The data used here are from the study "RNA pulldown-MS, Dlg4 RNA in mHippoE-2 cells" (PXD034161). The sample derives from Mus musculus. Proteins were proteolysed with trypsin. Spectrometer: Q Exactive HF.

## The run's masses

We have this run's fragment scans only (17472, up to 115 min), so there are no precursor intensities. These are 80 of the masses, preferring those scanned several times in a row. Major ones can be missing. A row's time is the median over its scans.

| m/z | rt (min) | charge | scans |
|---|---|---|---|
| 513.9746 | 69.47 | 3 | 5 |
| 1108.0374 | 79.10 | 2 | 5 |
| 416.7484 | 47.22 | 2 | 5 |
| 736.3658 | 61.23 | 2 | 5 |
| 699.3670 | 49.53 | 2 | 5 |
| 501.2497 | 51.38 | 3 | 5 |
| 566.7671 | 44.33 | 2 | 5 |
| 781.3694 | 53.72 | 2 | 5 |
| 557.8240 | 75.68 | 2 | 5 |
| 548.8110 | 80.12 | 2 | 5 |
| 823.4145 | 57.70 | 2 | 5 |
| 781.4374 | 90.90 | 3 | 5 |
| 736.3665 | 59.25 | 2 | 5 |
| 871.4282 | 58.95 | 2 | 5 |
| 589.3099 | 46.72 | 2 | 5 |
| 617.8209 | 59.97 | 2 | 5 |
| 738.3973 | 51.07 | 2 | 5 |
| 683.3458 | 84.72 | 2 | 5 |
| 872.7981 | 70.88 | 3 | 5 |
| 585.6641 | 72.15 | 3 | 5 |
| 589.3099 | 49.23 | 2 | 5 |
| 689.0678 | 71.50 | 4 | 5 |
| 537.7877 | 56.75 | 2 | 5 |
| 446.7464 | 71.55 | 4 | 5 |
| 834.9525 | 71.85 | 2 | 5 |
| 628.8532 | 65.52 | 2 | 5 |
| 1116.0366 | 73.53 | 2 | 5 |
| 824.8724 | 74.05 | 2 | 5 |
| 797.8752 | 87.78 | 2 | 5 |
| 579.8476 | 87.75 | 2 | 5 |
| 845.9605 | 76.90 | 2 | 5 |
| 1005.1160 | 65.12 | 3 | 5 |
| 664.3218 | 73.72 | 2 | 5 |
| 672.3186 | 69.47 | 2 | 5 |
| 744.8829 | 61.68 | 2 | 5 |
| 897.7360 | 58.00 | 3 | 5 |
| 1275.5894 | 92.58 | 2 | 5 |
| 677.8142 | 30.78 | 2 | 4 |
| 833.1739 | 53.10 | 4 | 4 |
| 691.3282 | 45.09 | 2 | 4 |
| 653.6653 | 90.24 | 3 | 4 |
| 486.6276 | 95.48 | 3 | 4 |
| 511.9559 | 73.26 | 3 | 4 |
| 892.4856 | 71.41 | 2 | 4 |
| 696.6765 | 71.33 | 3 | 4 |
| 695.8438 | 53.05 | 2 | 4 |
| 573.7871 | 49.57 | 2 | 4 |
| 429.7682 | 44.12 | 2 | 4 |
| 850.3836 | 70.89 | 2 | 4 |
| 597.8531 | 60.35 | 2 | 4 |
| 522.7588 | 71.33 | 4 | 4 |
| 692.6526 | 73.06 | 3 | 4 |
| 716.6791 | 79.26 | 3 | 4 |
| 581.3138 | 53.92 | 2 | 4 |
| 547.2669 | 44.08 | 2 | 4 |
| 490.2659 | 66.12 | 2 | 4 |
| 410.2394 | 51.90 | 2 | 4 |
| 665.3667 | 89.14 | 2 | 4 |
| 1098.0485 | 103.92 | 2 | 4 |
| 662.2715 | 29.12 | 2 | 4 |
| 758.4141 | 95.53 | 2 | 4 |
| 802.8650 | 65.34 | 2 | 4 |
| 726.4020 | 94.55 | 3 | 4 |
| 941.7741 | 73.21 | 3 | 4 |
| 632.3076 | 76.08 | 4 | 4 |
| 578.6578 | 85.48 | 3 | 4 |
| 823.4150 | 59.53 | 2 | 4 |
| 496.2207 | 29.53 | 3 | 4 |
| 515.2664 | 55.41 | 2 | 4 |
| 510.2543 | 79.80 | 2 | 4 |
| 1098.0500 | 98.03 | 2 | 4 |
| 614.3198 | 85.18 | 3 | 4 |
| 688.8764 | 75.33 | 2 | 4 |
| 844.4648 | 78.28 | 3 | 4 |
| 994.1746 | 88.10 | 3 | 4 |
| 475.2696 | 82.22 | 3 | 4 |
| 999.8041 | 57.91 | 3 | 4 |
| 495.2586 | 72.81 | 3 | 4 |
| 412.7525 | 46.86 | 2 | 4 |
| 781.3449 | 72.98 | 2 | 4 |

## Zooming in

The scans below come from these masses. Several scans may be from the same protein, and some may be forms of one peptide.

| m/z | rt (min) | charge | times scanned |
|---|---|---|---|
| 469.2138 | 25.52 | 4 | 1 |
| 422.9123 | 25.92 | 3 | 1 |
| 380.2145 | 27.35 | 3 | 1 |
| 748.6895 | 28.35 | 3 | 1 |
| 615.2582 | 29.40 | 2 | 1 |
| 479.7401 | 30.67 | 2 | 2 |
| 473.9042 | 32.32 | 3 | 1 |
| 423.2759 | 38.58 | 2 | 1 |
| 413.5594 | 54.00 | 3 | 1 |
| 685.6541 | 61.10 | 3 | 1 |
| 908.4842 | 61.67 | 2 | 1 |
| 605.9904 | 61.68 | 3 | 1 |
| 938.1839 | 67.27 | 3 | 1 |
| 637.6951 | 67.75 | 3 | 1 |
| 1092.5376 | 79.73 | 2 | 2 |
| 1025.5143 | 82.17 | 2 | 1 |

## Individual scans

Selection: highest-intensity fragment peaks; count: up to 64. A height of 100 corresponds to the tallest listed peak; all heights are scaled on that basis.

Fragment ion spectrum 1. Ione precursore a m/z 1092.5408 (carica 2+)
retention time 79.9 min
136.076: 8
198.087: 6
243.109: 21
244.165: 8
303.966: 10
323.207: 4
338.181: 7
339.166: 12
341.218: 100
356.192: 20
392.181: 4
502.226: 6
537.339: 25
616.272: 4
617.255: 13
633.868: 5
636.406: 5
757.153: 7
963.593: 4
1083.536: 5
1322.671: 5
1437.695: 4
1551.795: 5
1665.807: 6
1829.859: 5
Annotation:
immonium Y: 136.076
b2: 243.109
y2: 244.165
y3-H2O: 323.207
b3-H2O: 338.181
b3-NH3: 339.166
y3: 341.218
b3: 356.192
int(LYD): 392.181
b4-NH3: 502.226
y5: 537.339
b5-H2O: 616.272
b5-NH3: 617.255
y6: 636.406
y9: 963.593
precursor-H2O²⁺: 1083.536
y12: 1322.671
y13: 1437.695
y15: 1665.807
Matches:
1. QNLYDLDEDDDIVVPVPPK	99%
Source protein: Polymerase delta-interacting protein 3 (Poldip3, Q8BG81)

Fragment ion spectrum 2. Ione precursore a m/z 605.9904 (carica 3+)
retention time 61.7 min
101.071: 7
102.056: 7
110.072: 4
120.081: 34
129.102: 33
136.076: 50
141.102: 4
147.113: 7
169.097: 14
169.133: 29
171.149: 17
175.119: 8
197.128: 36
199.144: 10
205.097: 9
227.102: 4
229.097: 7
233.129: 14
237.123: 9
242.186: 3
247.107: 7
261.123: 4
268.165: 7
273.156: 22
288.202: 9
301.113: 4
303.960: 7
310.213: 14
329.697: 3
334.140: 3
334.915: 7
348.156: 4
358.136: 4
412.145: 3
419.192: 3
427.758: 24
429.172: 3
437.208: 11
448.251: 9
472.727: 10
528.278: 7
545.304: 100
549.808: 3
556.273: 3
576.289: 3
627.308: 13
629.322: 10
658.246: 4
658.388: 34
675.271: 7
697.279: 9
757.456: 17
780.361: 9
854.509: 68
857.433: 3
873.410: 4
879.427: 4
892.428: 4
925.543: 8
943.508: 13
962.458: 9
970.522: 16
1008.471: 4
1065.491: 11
Annotation:
immonium Q: 101.071
immonium Y: 136.076
int(AP-CO): 141.102
int(AP): 169.097
int(PV-CO): 169.133
a2: 171.149
y1: 175.119
int(PV): 197.128
b2: 199.144
int(APV): 268.165
y5²⁺: 273.156
int(NDA): 301.113
int(PVL): 310.213
y6²⁺: 329.697
int(QND): 358.136
y8²⁺: 427.758
int(QNDA): 429.172
y4: 448.251
y5-NH3: 528.278
y5: 545.304
b5: 556.273
b6: 627.308
y6: 658.388
y7: 757.456
y8: 854.509
b8-H2O: 873.410
y9: 925.543
b9: 962.458
Matches:
1. VVQNDAYTAPVLPSSVR	99%
Source protein: Polymerase delta-interacting protein 3 (Poldip3, Q8BG81)

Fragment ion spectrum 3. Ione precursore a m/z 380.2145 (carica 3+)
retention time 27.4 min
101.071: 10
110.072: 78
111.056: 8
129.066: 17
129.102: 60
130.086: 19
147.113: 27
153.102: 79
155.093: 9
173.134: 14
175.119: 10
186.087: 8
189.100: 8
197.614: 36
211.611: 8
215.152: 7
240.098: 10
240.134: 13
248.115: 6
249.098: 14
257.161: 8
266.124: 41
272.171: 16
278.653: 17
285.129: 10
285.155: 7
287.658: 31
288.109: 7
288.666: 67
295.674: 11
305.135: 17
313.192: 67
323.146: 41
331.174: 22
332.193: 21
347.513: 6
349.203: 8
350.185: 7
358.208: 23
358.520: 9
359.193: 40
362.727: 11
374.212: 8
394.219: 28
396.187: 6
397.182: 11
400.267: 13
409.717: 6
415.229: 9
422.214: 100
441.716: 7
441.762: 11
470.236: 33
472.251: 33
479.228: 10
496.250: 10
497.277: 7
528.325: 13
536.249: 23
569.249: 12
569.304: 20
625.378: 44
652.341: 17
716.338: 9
Annotation:
a1: 101.071
y1: 175.119
b2-NH3: 240.098
y2: 272.171
y5²⁺: 313.192
y6²⁺: 362.727
precursor-H2O³⁺: 374.212
b4-H2O: 397.182
y3: 400.267
y8²⁺: 441.762
b5-H2O: 496.250
y9-NH3²⁺: 497.277
y4: 528.325
y5: 625.378
Matches:
1. QQGTVPQKPR	99%
Source protein: Polymerase delta-interacting protein 3 (Poldip3, Q8BG81)

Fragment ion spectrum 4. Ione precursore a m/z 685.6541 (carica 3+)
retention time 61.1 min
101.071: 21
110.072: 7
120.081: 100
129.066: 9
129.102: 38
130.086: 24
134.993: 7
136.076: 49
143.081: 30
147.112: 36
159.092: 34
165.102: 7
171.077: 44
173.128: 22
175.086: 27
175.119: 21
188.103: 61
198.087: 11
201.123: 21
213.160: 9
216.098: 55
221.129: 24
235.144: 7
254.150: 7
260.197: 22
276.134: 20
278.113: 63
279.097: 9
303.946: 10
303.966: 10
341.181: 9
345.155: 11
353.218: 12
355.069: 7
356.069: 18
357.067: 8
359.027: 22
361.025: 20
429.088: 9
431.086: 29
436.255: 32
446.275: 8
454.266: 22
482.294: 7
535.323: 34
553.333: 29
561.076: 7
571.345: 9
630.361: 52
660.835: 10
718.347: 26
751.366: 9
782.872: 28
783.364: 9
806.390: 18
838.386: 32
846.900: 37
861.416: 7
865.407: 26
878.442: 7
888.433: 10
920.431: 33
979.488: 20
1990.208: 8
Annotation:
immonium Q: 101.071
immonium F: 120.081
y1-H2O: 129.102
y1-NH3: 130.086
y1: 147.112
immonium W: 159.092
a2: 188.103
b2-H2O: 198.087
b2: 216.098
y2: 260.197
int(FQ): 276.134
b3-H2O: 345.155
y3: 446.275
y5: 630.361
y12²⁺: 660.835
y13²⁺: 718.347
y14²⁺: 782.872
y15-NH3²⁺: 838.386
y15²⁺: 846.900
y16-CH4SO²⁺: 888.433
y16²⁺: 920.431
Matches:
1. NTFQEDGSGM[Oxidation]KDVPSWLK	99%
Source protein: Protein Smaug homolog 2 (Samd4b, Q80XS6)

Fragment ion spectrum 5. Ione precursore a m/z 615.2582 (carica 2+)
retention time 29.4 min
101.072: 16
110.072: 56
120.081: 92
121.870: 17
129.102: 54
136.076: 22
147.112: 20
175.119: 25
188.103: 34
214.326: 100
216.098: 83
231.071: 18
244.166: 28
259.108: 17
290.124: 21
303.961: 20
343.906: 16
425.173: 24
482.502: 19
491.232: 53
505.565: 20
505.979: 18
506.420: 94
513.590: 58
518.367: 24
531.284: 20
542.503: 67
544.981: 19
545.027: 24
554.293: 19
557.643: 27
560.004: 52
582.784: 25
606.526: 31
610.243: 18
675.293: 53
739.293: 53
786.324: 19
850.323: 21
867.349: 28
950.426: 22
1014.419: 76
Annotation:
immonium Q: 101.072
immonium F: 120.081
y1-H2O: 129.102
y1: 147.112
a2: 188.103
b2: 216.098
y8-H2O²⁺: 425.173
y6: 610.243
y7-CH4SO: 675.293
y7: 739.293
y8-NH3: 850.323
y8: 867.349
y9-CH4SO: 950.426
y9: 1014.419
Matches:
1. NTFQEDGSGM[Oxidation]K	99%
Source protein: Protein Smaug homolog 2 (Samd4b, Q80XS6)

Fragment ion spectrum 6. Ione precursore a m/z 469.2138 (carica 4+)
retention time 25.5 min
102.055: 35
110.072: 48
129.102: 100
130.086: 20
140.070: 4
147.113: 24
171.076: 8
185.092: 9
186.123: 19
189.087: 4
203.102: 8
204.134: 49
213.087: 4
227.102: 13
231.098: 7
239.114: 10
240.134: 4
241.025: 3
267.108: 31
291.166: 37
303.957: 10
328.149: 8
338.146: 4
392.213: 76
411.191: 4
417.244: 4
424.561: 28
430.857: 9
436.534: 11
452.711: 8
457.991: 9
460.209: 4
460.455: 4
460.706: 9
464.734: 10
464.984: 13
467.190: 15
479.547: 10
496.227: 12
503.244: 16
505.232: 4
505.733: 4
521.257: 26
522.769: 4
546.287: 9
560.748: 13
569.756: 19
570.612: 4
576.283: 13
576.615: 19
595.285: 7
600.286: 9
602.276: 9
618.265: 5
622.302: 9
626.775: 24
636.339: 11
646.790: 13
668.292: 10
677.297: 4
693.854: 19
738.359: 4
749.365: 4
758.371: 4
Annotation:
immonium E: 102.055
immonium H: 110.072
y1-H2O: 129.102
y1-NH3: 130.086
y1: 147.113
int(TS-H2O): 171.076
y2-H2O: 186.123
int(TS): 189.087
int(ET-CO): 203.102
y2: 204.134
int(ET-H2O): 213.087
int(PE): 227.102
int(ET): 231.098
a2: 239.114
b2: 267.108
y3: 291.166
int(PET): 328.149
b3: 338.146
y4: 392.213
b7²⁺: 411.191
b8-H2O²⁺: 452.711
b4: 467.190
b9-H2O²⁺: 496.227
y5-H2O: 503.244
b9²⁺: 505.232
b9²⁺+i: 505.733
y5: 521.257
b10-H2O²⁺: 560.748
b10²⁺: 569.756
b5: 595.285
b11-NH3²⁺: 618.265
y6: 622.302
b11²⁺: 626.775
b12-H2O²⁺: 668.292
b12²⁺: 677.297
Matches:
1. HEAEKPETSENTETSGK	99%
Source protein: LIM domain and actin-binding protein 1 (Lima1, Q9ERG0)

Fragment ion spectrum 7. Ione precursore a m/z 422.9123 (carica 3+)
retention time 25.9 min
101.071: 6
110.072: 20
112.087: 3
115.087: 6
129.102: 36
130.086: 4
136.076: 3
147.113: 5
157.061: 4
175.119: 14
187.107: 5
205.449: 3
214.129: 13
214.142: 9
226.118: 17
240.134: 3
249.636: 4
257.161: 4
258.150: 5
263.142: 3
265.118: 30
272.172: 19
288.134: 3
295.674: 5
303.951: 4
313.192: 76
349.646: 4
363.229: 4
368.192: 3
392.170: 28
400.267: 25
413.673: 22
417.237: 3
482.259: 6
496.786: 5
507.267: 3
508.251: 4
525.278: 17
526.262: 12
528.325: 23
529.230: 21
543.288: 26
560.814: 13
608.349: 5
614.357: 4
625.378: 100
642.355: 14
Against scan 3, this peptide measures about 128.09 Da heavier. Recurring here: scan 3's y1, y2, y3, y4, y5 and y5²⁺.
Annotation:
immonium Q: 101.071
immonium R-NH3: 112.087
y1: 175.119
int(PQ): 226.118
b2-NH3: 240.134
b2: 257.161
b5-H2O²⁺: 263.142
y2: 272.172
y5²⁺: 313.192
b3-NH3: 368.192
y3: 400.267
precursor-NH3³⁺: 417.237
y9-H2O²⁺: 496.786
b5-H2O: 525.278
b5-NH3: 526.262
y4: 528.325
b5: 543.288
y10-H2O²⁺: 560.814
y5-NH3: 608.349
a6: 614.357
y5: 625.378
b6: 642.355
Matches:
1. KQQGTVPQKPR	99%
Source protein: Polymerase delta-interacting protein 3 (Poldip3, Q8BG81)

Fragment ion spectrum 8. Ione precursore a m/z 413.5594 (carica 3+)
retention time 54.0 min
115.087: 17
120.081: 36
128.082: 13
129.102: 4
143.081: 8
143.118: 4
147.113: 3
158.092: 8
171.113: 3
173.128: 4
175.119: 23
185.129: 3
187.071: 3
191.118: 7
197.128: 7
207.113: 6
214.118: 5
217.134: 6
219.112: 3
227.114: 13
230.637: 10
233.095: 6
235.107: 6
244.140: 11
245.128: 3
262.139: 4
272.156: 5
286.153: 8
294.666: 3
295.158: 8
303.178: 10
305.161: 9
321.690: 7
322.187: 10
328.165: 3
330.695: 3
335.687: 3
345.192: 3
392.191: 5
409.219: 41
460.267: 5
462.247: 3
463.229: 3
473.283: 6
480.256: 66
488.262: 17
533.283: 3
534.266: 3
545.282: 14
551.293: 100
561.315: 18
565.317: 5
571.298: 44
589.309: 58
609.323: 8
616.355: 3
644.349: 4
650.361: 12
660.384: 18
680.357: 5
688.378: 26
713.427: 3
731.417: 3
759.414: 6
Annotation:
int(AA-CO): 115.087
immonium F: 120.081
int(AA): 143.081
int(VA-CO): 143.118
y1-NH3: 158.092
int(VA): 171.113
y1: 175.119
int(SF-CO): 207.113
int(PF-CO): 217.134
b2-NH3: 227.114
int(SF): 235.107
b2: 244.140
int(PF): 245.128
b5-H2O²⁺: 286.153
b5²⁺: 295.158
y2-NH3: 305.161
y2: 322.187
b6-H2O²⁺: 335.687
y3-NH3: 392.191
y3: 409.219
a4: 460.267
y4-H2O: 462.247
y4-NH3: 463.229
y4: 480.256
b4: 488.262
y5-H2O: 533.283
y5-NH3: 534.266
y5: 551.293
a5: 561.315
b5-H2O: 571.298
b5: 589.309
y6: 650.361
a6: 660.384
b6: 688.378
a7: 731.417
b7: 759.414
Matches:
1. SRPFTVAASFR	99%
Source protein: LIM domain and actin-binding protein 1 (Lima1, Q9ERG0)

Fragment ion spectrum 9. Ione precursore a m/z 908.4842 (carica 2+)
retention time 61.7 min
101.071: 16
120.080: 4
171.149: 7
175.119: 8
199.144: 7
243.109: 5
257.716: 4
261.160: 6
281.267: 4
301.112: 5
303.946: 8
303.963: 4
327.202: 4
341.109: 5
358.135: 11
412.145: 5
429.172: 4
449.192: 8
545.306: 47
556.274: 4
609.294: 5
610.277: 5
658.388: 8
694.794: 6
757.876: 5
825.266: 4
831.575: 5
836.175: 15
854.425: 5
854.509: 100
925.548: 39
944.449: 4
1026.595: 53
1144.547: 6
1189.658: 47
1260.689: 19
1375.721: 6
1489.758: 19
The same neutral mass as scan 2, at another charge and at about the same time. Recurring here: that scan's b2, b5, y1, y5, y6, y8 and y9.
Annotation:
immonium Q: 101.071
a2: 171.149
y1: 175.119
b2: 199.144
int(QN): 243.109
int(NDA): 301.112
b3: 327.202
int(QND): 358.135
int(QNDA): 429.172
y5: 545.306
b5: 556.274
b6-H2O: 609.294
b6-NH3: 610.277
y6: 658.388
y8: 854.509
y9: 925.548
b9-H2O: 944.449
y10: 1026.595
y11: 1189.658
y12: 1260.689
y13: 1375.721
y14: 1489.758
Matches:
1. VVQNDAYTAPVLPSSVR	99%
Source protein: Polymerase delta-interacting protein 3 (Poldip3, Q8BG81)

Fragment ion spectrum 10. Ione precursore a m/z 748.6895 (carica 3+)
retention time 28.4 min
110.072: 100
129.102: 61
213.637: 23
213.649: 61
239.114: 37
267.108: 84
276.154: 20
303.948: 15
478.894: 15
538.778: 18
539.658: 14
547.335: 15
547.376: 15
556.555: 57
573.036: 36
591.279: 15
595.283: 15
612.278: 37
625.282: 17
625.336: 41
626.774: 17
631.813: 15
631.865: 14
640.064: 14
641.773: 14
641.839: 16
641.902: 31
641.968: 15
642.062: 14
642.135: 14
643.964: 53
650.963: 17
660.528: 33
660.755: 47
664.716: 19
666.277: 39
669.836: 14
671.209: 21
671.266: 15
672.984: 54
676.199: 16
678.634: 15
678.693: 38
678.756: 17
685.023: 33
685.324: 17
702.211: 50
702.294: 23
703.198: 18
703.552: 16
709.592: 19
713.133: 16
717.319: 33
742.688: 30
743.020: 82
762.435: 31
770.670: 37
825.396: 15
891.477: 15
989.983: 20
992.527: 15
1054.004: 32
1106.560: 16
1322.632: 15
Compared with scan 6, this peptide measures about 370.22 Da heavier. Shared peaks include that scan's b2, b5 and b11²⁺. Shifted by that mass: that scan's y4 to 762.435 (y7 here), y5 to 891.477 (y8 here), y6 to 992.527 (y9 here).
Annotation:
immonium H: 110.072
y1-H2O: 129.102
a2: 239.114
b2: 267.108
y2: 276.154
b5: 595.283
b11²⁺: 626.774
precursor-H2O³⁺: 742.688
precursor-NH3³⁺: 743.020
y7: 762.435
y15²⁺: 825.396
y8: 891.477
y9: 992.527
y19²⁺: 1054.004
y10: 1106.560
y12: 1322.632
Matches:
1. HEAEKPETSENTETSGKIEK	90%
Source protein: LIM domain and actin-binding protein 1 (Lima1, Q9ERG0)

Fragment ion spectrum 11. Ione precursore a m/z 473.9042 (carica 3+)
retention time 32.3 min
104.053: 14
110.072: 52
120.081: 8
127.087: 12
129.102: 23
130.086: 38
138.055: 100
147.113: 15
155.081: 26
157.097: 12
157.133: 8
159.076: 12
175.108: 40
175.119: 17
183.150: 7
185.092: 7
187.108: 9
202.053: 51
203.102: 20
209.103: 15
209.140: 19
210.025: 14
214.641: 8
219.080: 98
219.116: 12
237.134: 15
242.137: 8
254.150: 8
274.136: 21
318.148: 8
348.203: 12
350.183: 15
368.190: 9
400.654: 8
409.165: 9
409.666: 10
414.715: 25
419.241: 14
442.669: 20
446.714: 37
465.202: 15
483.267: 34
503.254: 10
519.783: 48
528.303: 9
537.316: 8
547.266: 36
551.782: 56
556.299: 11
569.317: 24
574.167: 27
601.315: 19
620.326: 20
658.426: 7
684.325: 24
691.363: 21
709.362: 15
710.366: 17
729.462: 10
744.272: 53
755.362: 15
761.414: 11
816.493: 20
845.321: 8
Annotation:
immonium M: 104.053
immonium H: 110.072
b2-CH4SO: 155.081
y1: 175.119
b2: 219.080
y5-CH4SO²⁺: 242.137
b3-CH4SO: 254.150
y5²⁺: 274.136
b3: 318.148
int(PLH): 348.203
y10³⁺: 368.190
y8-CH4SO²⁺: 414.715
int(PLHA): 419.241
y8²⁺: 446.714
y5-CH4SO: 483.267
y9²⁺: 503.254
y10-CH4SO²⁺: 519.783
y5: 547.266
y10²⁺: 551.782
int(PLHAH): 556.299
y11-CH4SO²⁺: 569.317
y11²⁺: 601.315
y6-CH4SO: 620.326
y6: 684.325
y7-CH4SO: 691.363
y7: 755.362
Matches:
1. AM[Oxidation]VPLHAHPAGM[Oxidation]R	99%
Source protein: Polymerase delta-interacting protein 3 (Poldip3, Q8BG81)

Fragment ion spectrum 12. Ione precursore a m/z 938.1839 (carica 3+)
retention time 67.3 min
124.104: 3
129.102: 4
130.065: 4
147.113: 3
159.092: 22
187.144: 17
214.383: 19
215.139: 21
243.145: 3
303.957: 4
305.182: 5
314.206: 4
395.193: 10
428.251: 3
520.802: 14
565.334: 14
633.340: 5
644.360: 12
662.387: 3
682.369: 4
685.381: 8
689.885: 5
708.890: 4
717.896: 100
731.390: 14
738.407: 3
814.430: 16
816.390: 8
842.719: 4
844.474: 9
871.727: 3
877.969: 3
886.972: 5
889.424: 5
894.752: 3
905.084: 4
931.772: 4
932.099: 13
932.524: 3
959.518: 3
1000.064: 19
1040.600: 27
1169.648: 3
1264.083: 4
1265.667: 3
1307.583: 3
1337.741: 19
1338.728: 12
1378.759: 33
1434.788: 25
Annotation:
y1-H2O: 129.102
y1: 147.113
a2: 187.144
b2: 215.139
int(NK): 243.145
y3: 305.182
b3: 314.206
int(PPAE): 395.193
b4: 428.251
y10²⁺: 520.802
int(PPKEL): 565.334
b11²⁺: 633.340
y6: 644.360
int(PPKELP): 662.387
b6: 685.381
b12²⁺: 689.885
y14-H2O²⁺: 708.890
y14²⁺: 717.896
y7: 731.390
b13²⁺: 738.407
b7: 814.430
y8: 844.474
b16-H2O²⁺: 877.969
b16²⁺: 886.972
precursor-NH3³⁺: 932.524
y19²⁺: 1000.064
y10: 1040.600
y11: 1169.648
b11: 1265.667
y13: 1337.741
b12: 1378.759
y14: 1434.788
Matches:
1. TLVNKEEPPKELPPAEPVLSPLEGTK	99%
Source protein: Polymerase delta-interacting protein 3 (Poldip3, Q8BG81)

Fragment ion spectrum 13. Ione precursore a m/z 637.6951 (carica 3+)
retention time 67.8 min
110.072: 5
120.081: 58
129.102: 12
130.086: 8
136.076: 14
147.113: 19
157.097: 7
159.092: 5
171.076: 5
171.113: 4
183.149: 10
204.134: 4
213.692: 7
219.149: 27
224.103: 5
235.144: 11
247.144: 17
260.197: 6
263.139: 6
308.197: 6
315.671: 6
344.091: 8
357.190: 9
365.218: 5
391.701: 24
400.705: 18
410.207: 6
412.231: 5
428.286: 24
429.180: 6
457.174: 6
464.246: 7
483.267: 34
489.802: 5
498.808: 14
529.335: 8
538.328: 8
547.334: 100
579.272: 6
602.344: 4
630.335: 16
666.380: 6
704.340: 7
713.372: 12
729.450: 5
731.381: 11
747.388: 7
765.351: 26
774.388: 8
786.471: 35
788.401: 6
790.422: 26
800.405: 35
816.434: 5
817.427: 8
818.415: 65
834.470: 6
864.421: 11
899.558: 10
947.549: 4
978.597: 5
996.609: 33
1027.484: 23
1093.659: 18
Annotation:
immonium F: 120.081
y1-H2O: 129.102
y1-NH3: 130.086
y1: 147.113
int(IG): 171.113
y2: 260.197
int(PPI): 308.197
b6²⁺: 315.671
b7-H2O²⁺: 357.190
int(PPIG): 365.218
b8-H2O²⁺: 400.705
b4: 412.231
y4: 428.286
b5: 483.267
y10-H2O²⁺: 489.802
y10²⁺: 498.808
y5: 529.335
y11-H2O²⁺: 538.328
y11²⁺: 547.334
a6: 602.344
b6: 630.335
b7-H2O: 713.372
y7: 729.450
b7: 731.381
y8: 786.471
a8: 790.422
b8-H2O: 800.405
b8: 818.415
y17²⁺: 834.470
y9: 899.558
y10-H2O: 978.597
y10: 996.609
y11: 1093.659
Matches:
1. RSPAAFTSPPIGTVTPALK	99%
Source protein: Polymerase delta-interacting protein 3 (Poldip3, Q8BG81)

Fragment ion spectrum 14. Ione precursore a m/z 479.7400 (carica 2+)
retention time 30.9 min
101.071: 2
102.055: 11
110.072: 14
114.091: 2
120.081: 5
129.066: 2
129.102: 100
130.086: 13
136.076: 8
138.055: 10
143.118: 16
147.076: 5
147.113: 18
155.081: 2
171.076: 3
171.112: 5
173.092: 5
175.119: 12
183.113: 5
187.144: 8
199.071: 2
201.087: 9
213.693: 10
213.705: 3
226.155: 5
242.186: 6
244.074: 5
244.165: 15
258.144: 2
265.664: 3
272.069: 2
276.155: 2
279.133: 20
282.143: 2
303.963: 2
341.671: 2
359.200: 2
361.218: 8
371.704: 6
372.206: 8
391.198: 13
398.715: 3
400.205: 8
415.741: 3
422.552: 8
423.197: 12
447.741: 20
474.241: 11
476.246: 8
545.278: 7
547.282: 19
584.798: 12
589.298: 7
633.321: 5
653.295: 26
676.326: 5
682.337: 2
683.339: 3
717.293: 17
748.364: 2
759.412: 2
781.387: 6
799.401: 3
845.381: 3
Annotation:
immonium E: 102.055
immonium F: 120.081
y1-H2O: 129.102
y1-NH3: 130.086
y1: 147.113
b2: 242.186
y2-H2O: 258.144
y2: 276.155
y6-CH4SO²⁺: 391.198
y6²⁺: 423.197
precursor-CH4SO²⁺: 447.741
y5-CH4SO: 653.295
y5: 717.293
b6-CH4SO: 748.364
y6-CH4SO: 781.387
y6: 845.381
Matches:
1. LKM[Oxidation]M[Oxidation]FEK	90%
Source protein: LIM domain and actin-binding protein 1 (Lima1, Q9ERG0)

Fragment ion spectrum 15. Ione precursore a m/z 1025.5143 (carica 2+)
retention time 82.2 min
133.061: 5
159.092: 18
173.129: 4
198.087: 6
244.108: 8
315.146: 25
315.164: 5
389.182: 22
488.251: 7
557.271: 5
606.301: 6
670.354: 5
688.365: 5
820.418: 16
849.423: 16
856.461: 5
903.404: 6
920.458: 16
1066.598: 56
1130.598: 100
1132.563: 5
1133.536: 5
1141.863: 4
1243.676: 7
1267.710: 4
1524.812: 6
Annotation:
immonium W: 159.092
b2: 244.108
b3: 315.146
int(NSL): 315.164
y6: 606.301
y9: 849.423
y10-CH4SO: 856.461
b9-NH3: 903.404
y10: 920.458
y12-CH4SO: 1066.598
y12: 1130.598
y13: 1243.676
y17-CH4SO: 1524.812
Matches:
1. GWAFGSNSLPIAGSVGM[Oxidation]GVAR	90%
Source protein: Protein Smaug homolog 2 (Samd4b, Q80XS6)

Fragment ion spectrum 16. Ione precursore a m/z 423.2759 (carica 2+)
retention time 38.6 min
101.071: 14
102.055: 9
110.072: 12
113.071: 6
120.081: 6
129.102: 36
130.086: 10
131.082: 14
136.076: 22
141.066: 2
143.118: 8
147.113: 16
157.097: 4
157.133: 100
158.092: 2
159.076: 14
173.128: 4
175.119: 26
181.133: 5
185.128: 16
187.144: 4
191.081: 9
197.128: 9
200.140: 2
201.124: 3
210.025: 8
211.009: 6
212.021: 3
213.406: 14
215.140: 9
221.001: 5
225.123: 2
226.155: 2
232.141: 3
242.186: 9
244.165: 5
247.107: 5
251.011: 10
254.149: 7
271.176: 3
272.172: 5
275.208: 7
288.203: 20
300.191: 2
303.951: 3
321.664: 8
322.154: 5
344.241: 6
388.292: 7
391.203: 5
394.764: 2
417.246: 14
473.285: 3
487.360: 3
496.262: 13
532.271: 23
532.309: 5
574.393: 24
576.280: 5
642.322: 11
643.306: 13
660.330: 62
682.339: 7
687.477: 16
Annotation:
y1-H2O: 129.102
y1-NH3: 130.086
a2: 131.082
b2-H2O: 141.066
y1: 147.113
b2: 159.076
a3: 244.165
b3-H2O: 254.149
y2: 275.208
y6²⁺: 344.241
y3: 388.292
y7²⁺: 394.764
y4: 487.360
y5: 574.393
y6: 687.477
Matches:
1. GTLSVLKK	99%
Source protein: LIM domain and actin-binding protein 1 (Lima1, Q9ERG0)

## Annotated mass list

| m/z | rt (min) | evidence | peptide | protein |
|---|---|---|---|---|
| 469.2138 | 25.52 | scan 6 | HEAEKPETSENTETSGK | Lima1 |
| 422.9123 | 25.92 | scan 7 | KQQGTVPQKPR | Poldip3 |
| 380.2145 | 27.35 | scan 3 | QQGTVPQKPR | Poldip3 |
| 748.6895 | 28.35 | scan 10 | HEAEKPETSENTETSGKIEK | Lima1 |
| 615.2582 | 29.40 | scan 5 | NTFQEDGSGM[Oxidation]K | Samd4b |
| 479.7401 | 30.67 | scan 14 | LKM[Oxidation]M[Oxidation]FEK | Lima1 |
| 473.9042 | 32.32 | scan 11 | AM[Oxidation]VPLHAHPAGM[Oxidation]R | Poldip3 |
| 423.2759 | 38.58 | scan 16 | GTLSVLKK | Lima1 |
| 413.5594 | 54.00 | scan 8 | SRPFTVAASFR | Lima1 |
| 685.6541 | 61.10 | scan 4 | NTFQEDGSGM[Oxidation]KDVPSWLK | Samd4b |
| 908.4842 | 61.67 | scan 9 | VVQNDAYTAPVLPSSVR | Poldip3 |
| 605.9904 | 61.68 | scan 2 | VVQNDAYTAPVLPSSVR | Poldip3 |
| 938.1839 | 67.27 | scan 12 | TLVNKEEPPKELPPAEPVLSPLEGTK | Poldip3 |
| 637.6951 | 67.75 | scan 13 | RSPAAFTSPPIGTVTPALK | Poldip3 |
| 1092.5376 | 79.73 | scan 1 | QNLYDLDEDDDIVVPVPPK | Poldip3 |
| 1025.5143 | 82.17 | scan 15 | GWAFGSNSLPIAGSVGM[Oxidation]GVAR | Samd4b |

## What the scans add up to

- Scans 1, 2, 3, 7, 9, 11, 12 and 13: 7 peptides of Polymerase delta-interacting protein 3 (Poldip3, Q8BG81). These scans cover residues 102-112, 126-144, 156-168, 179-197, 230-246 and 256-281 of its 420 residues.
- Scans 4, 5 and 15: 3 peptides of Protein Smaug homolog 2 (Samd4b, Q80XS6). These scans cover residues 292-309 and 543-563 of its 687 residues.
- Scans 6, 8, 10, 14 and 16: 5 peptides of LIM domain and actin-binding protein 1 (Lima1, Q9ERG0). These scans cover residues 67-74, 170-189, 197-203 and 586-596 of its 753 residues.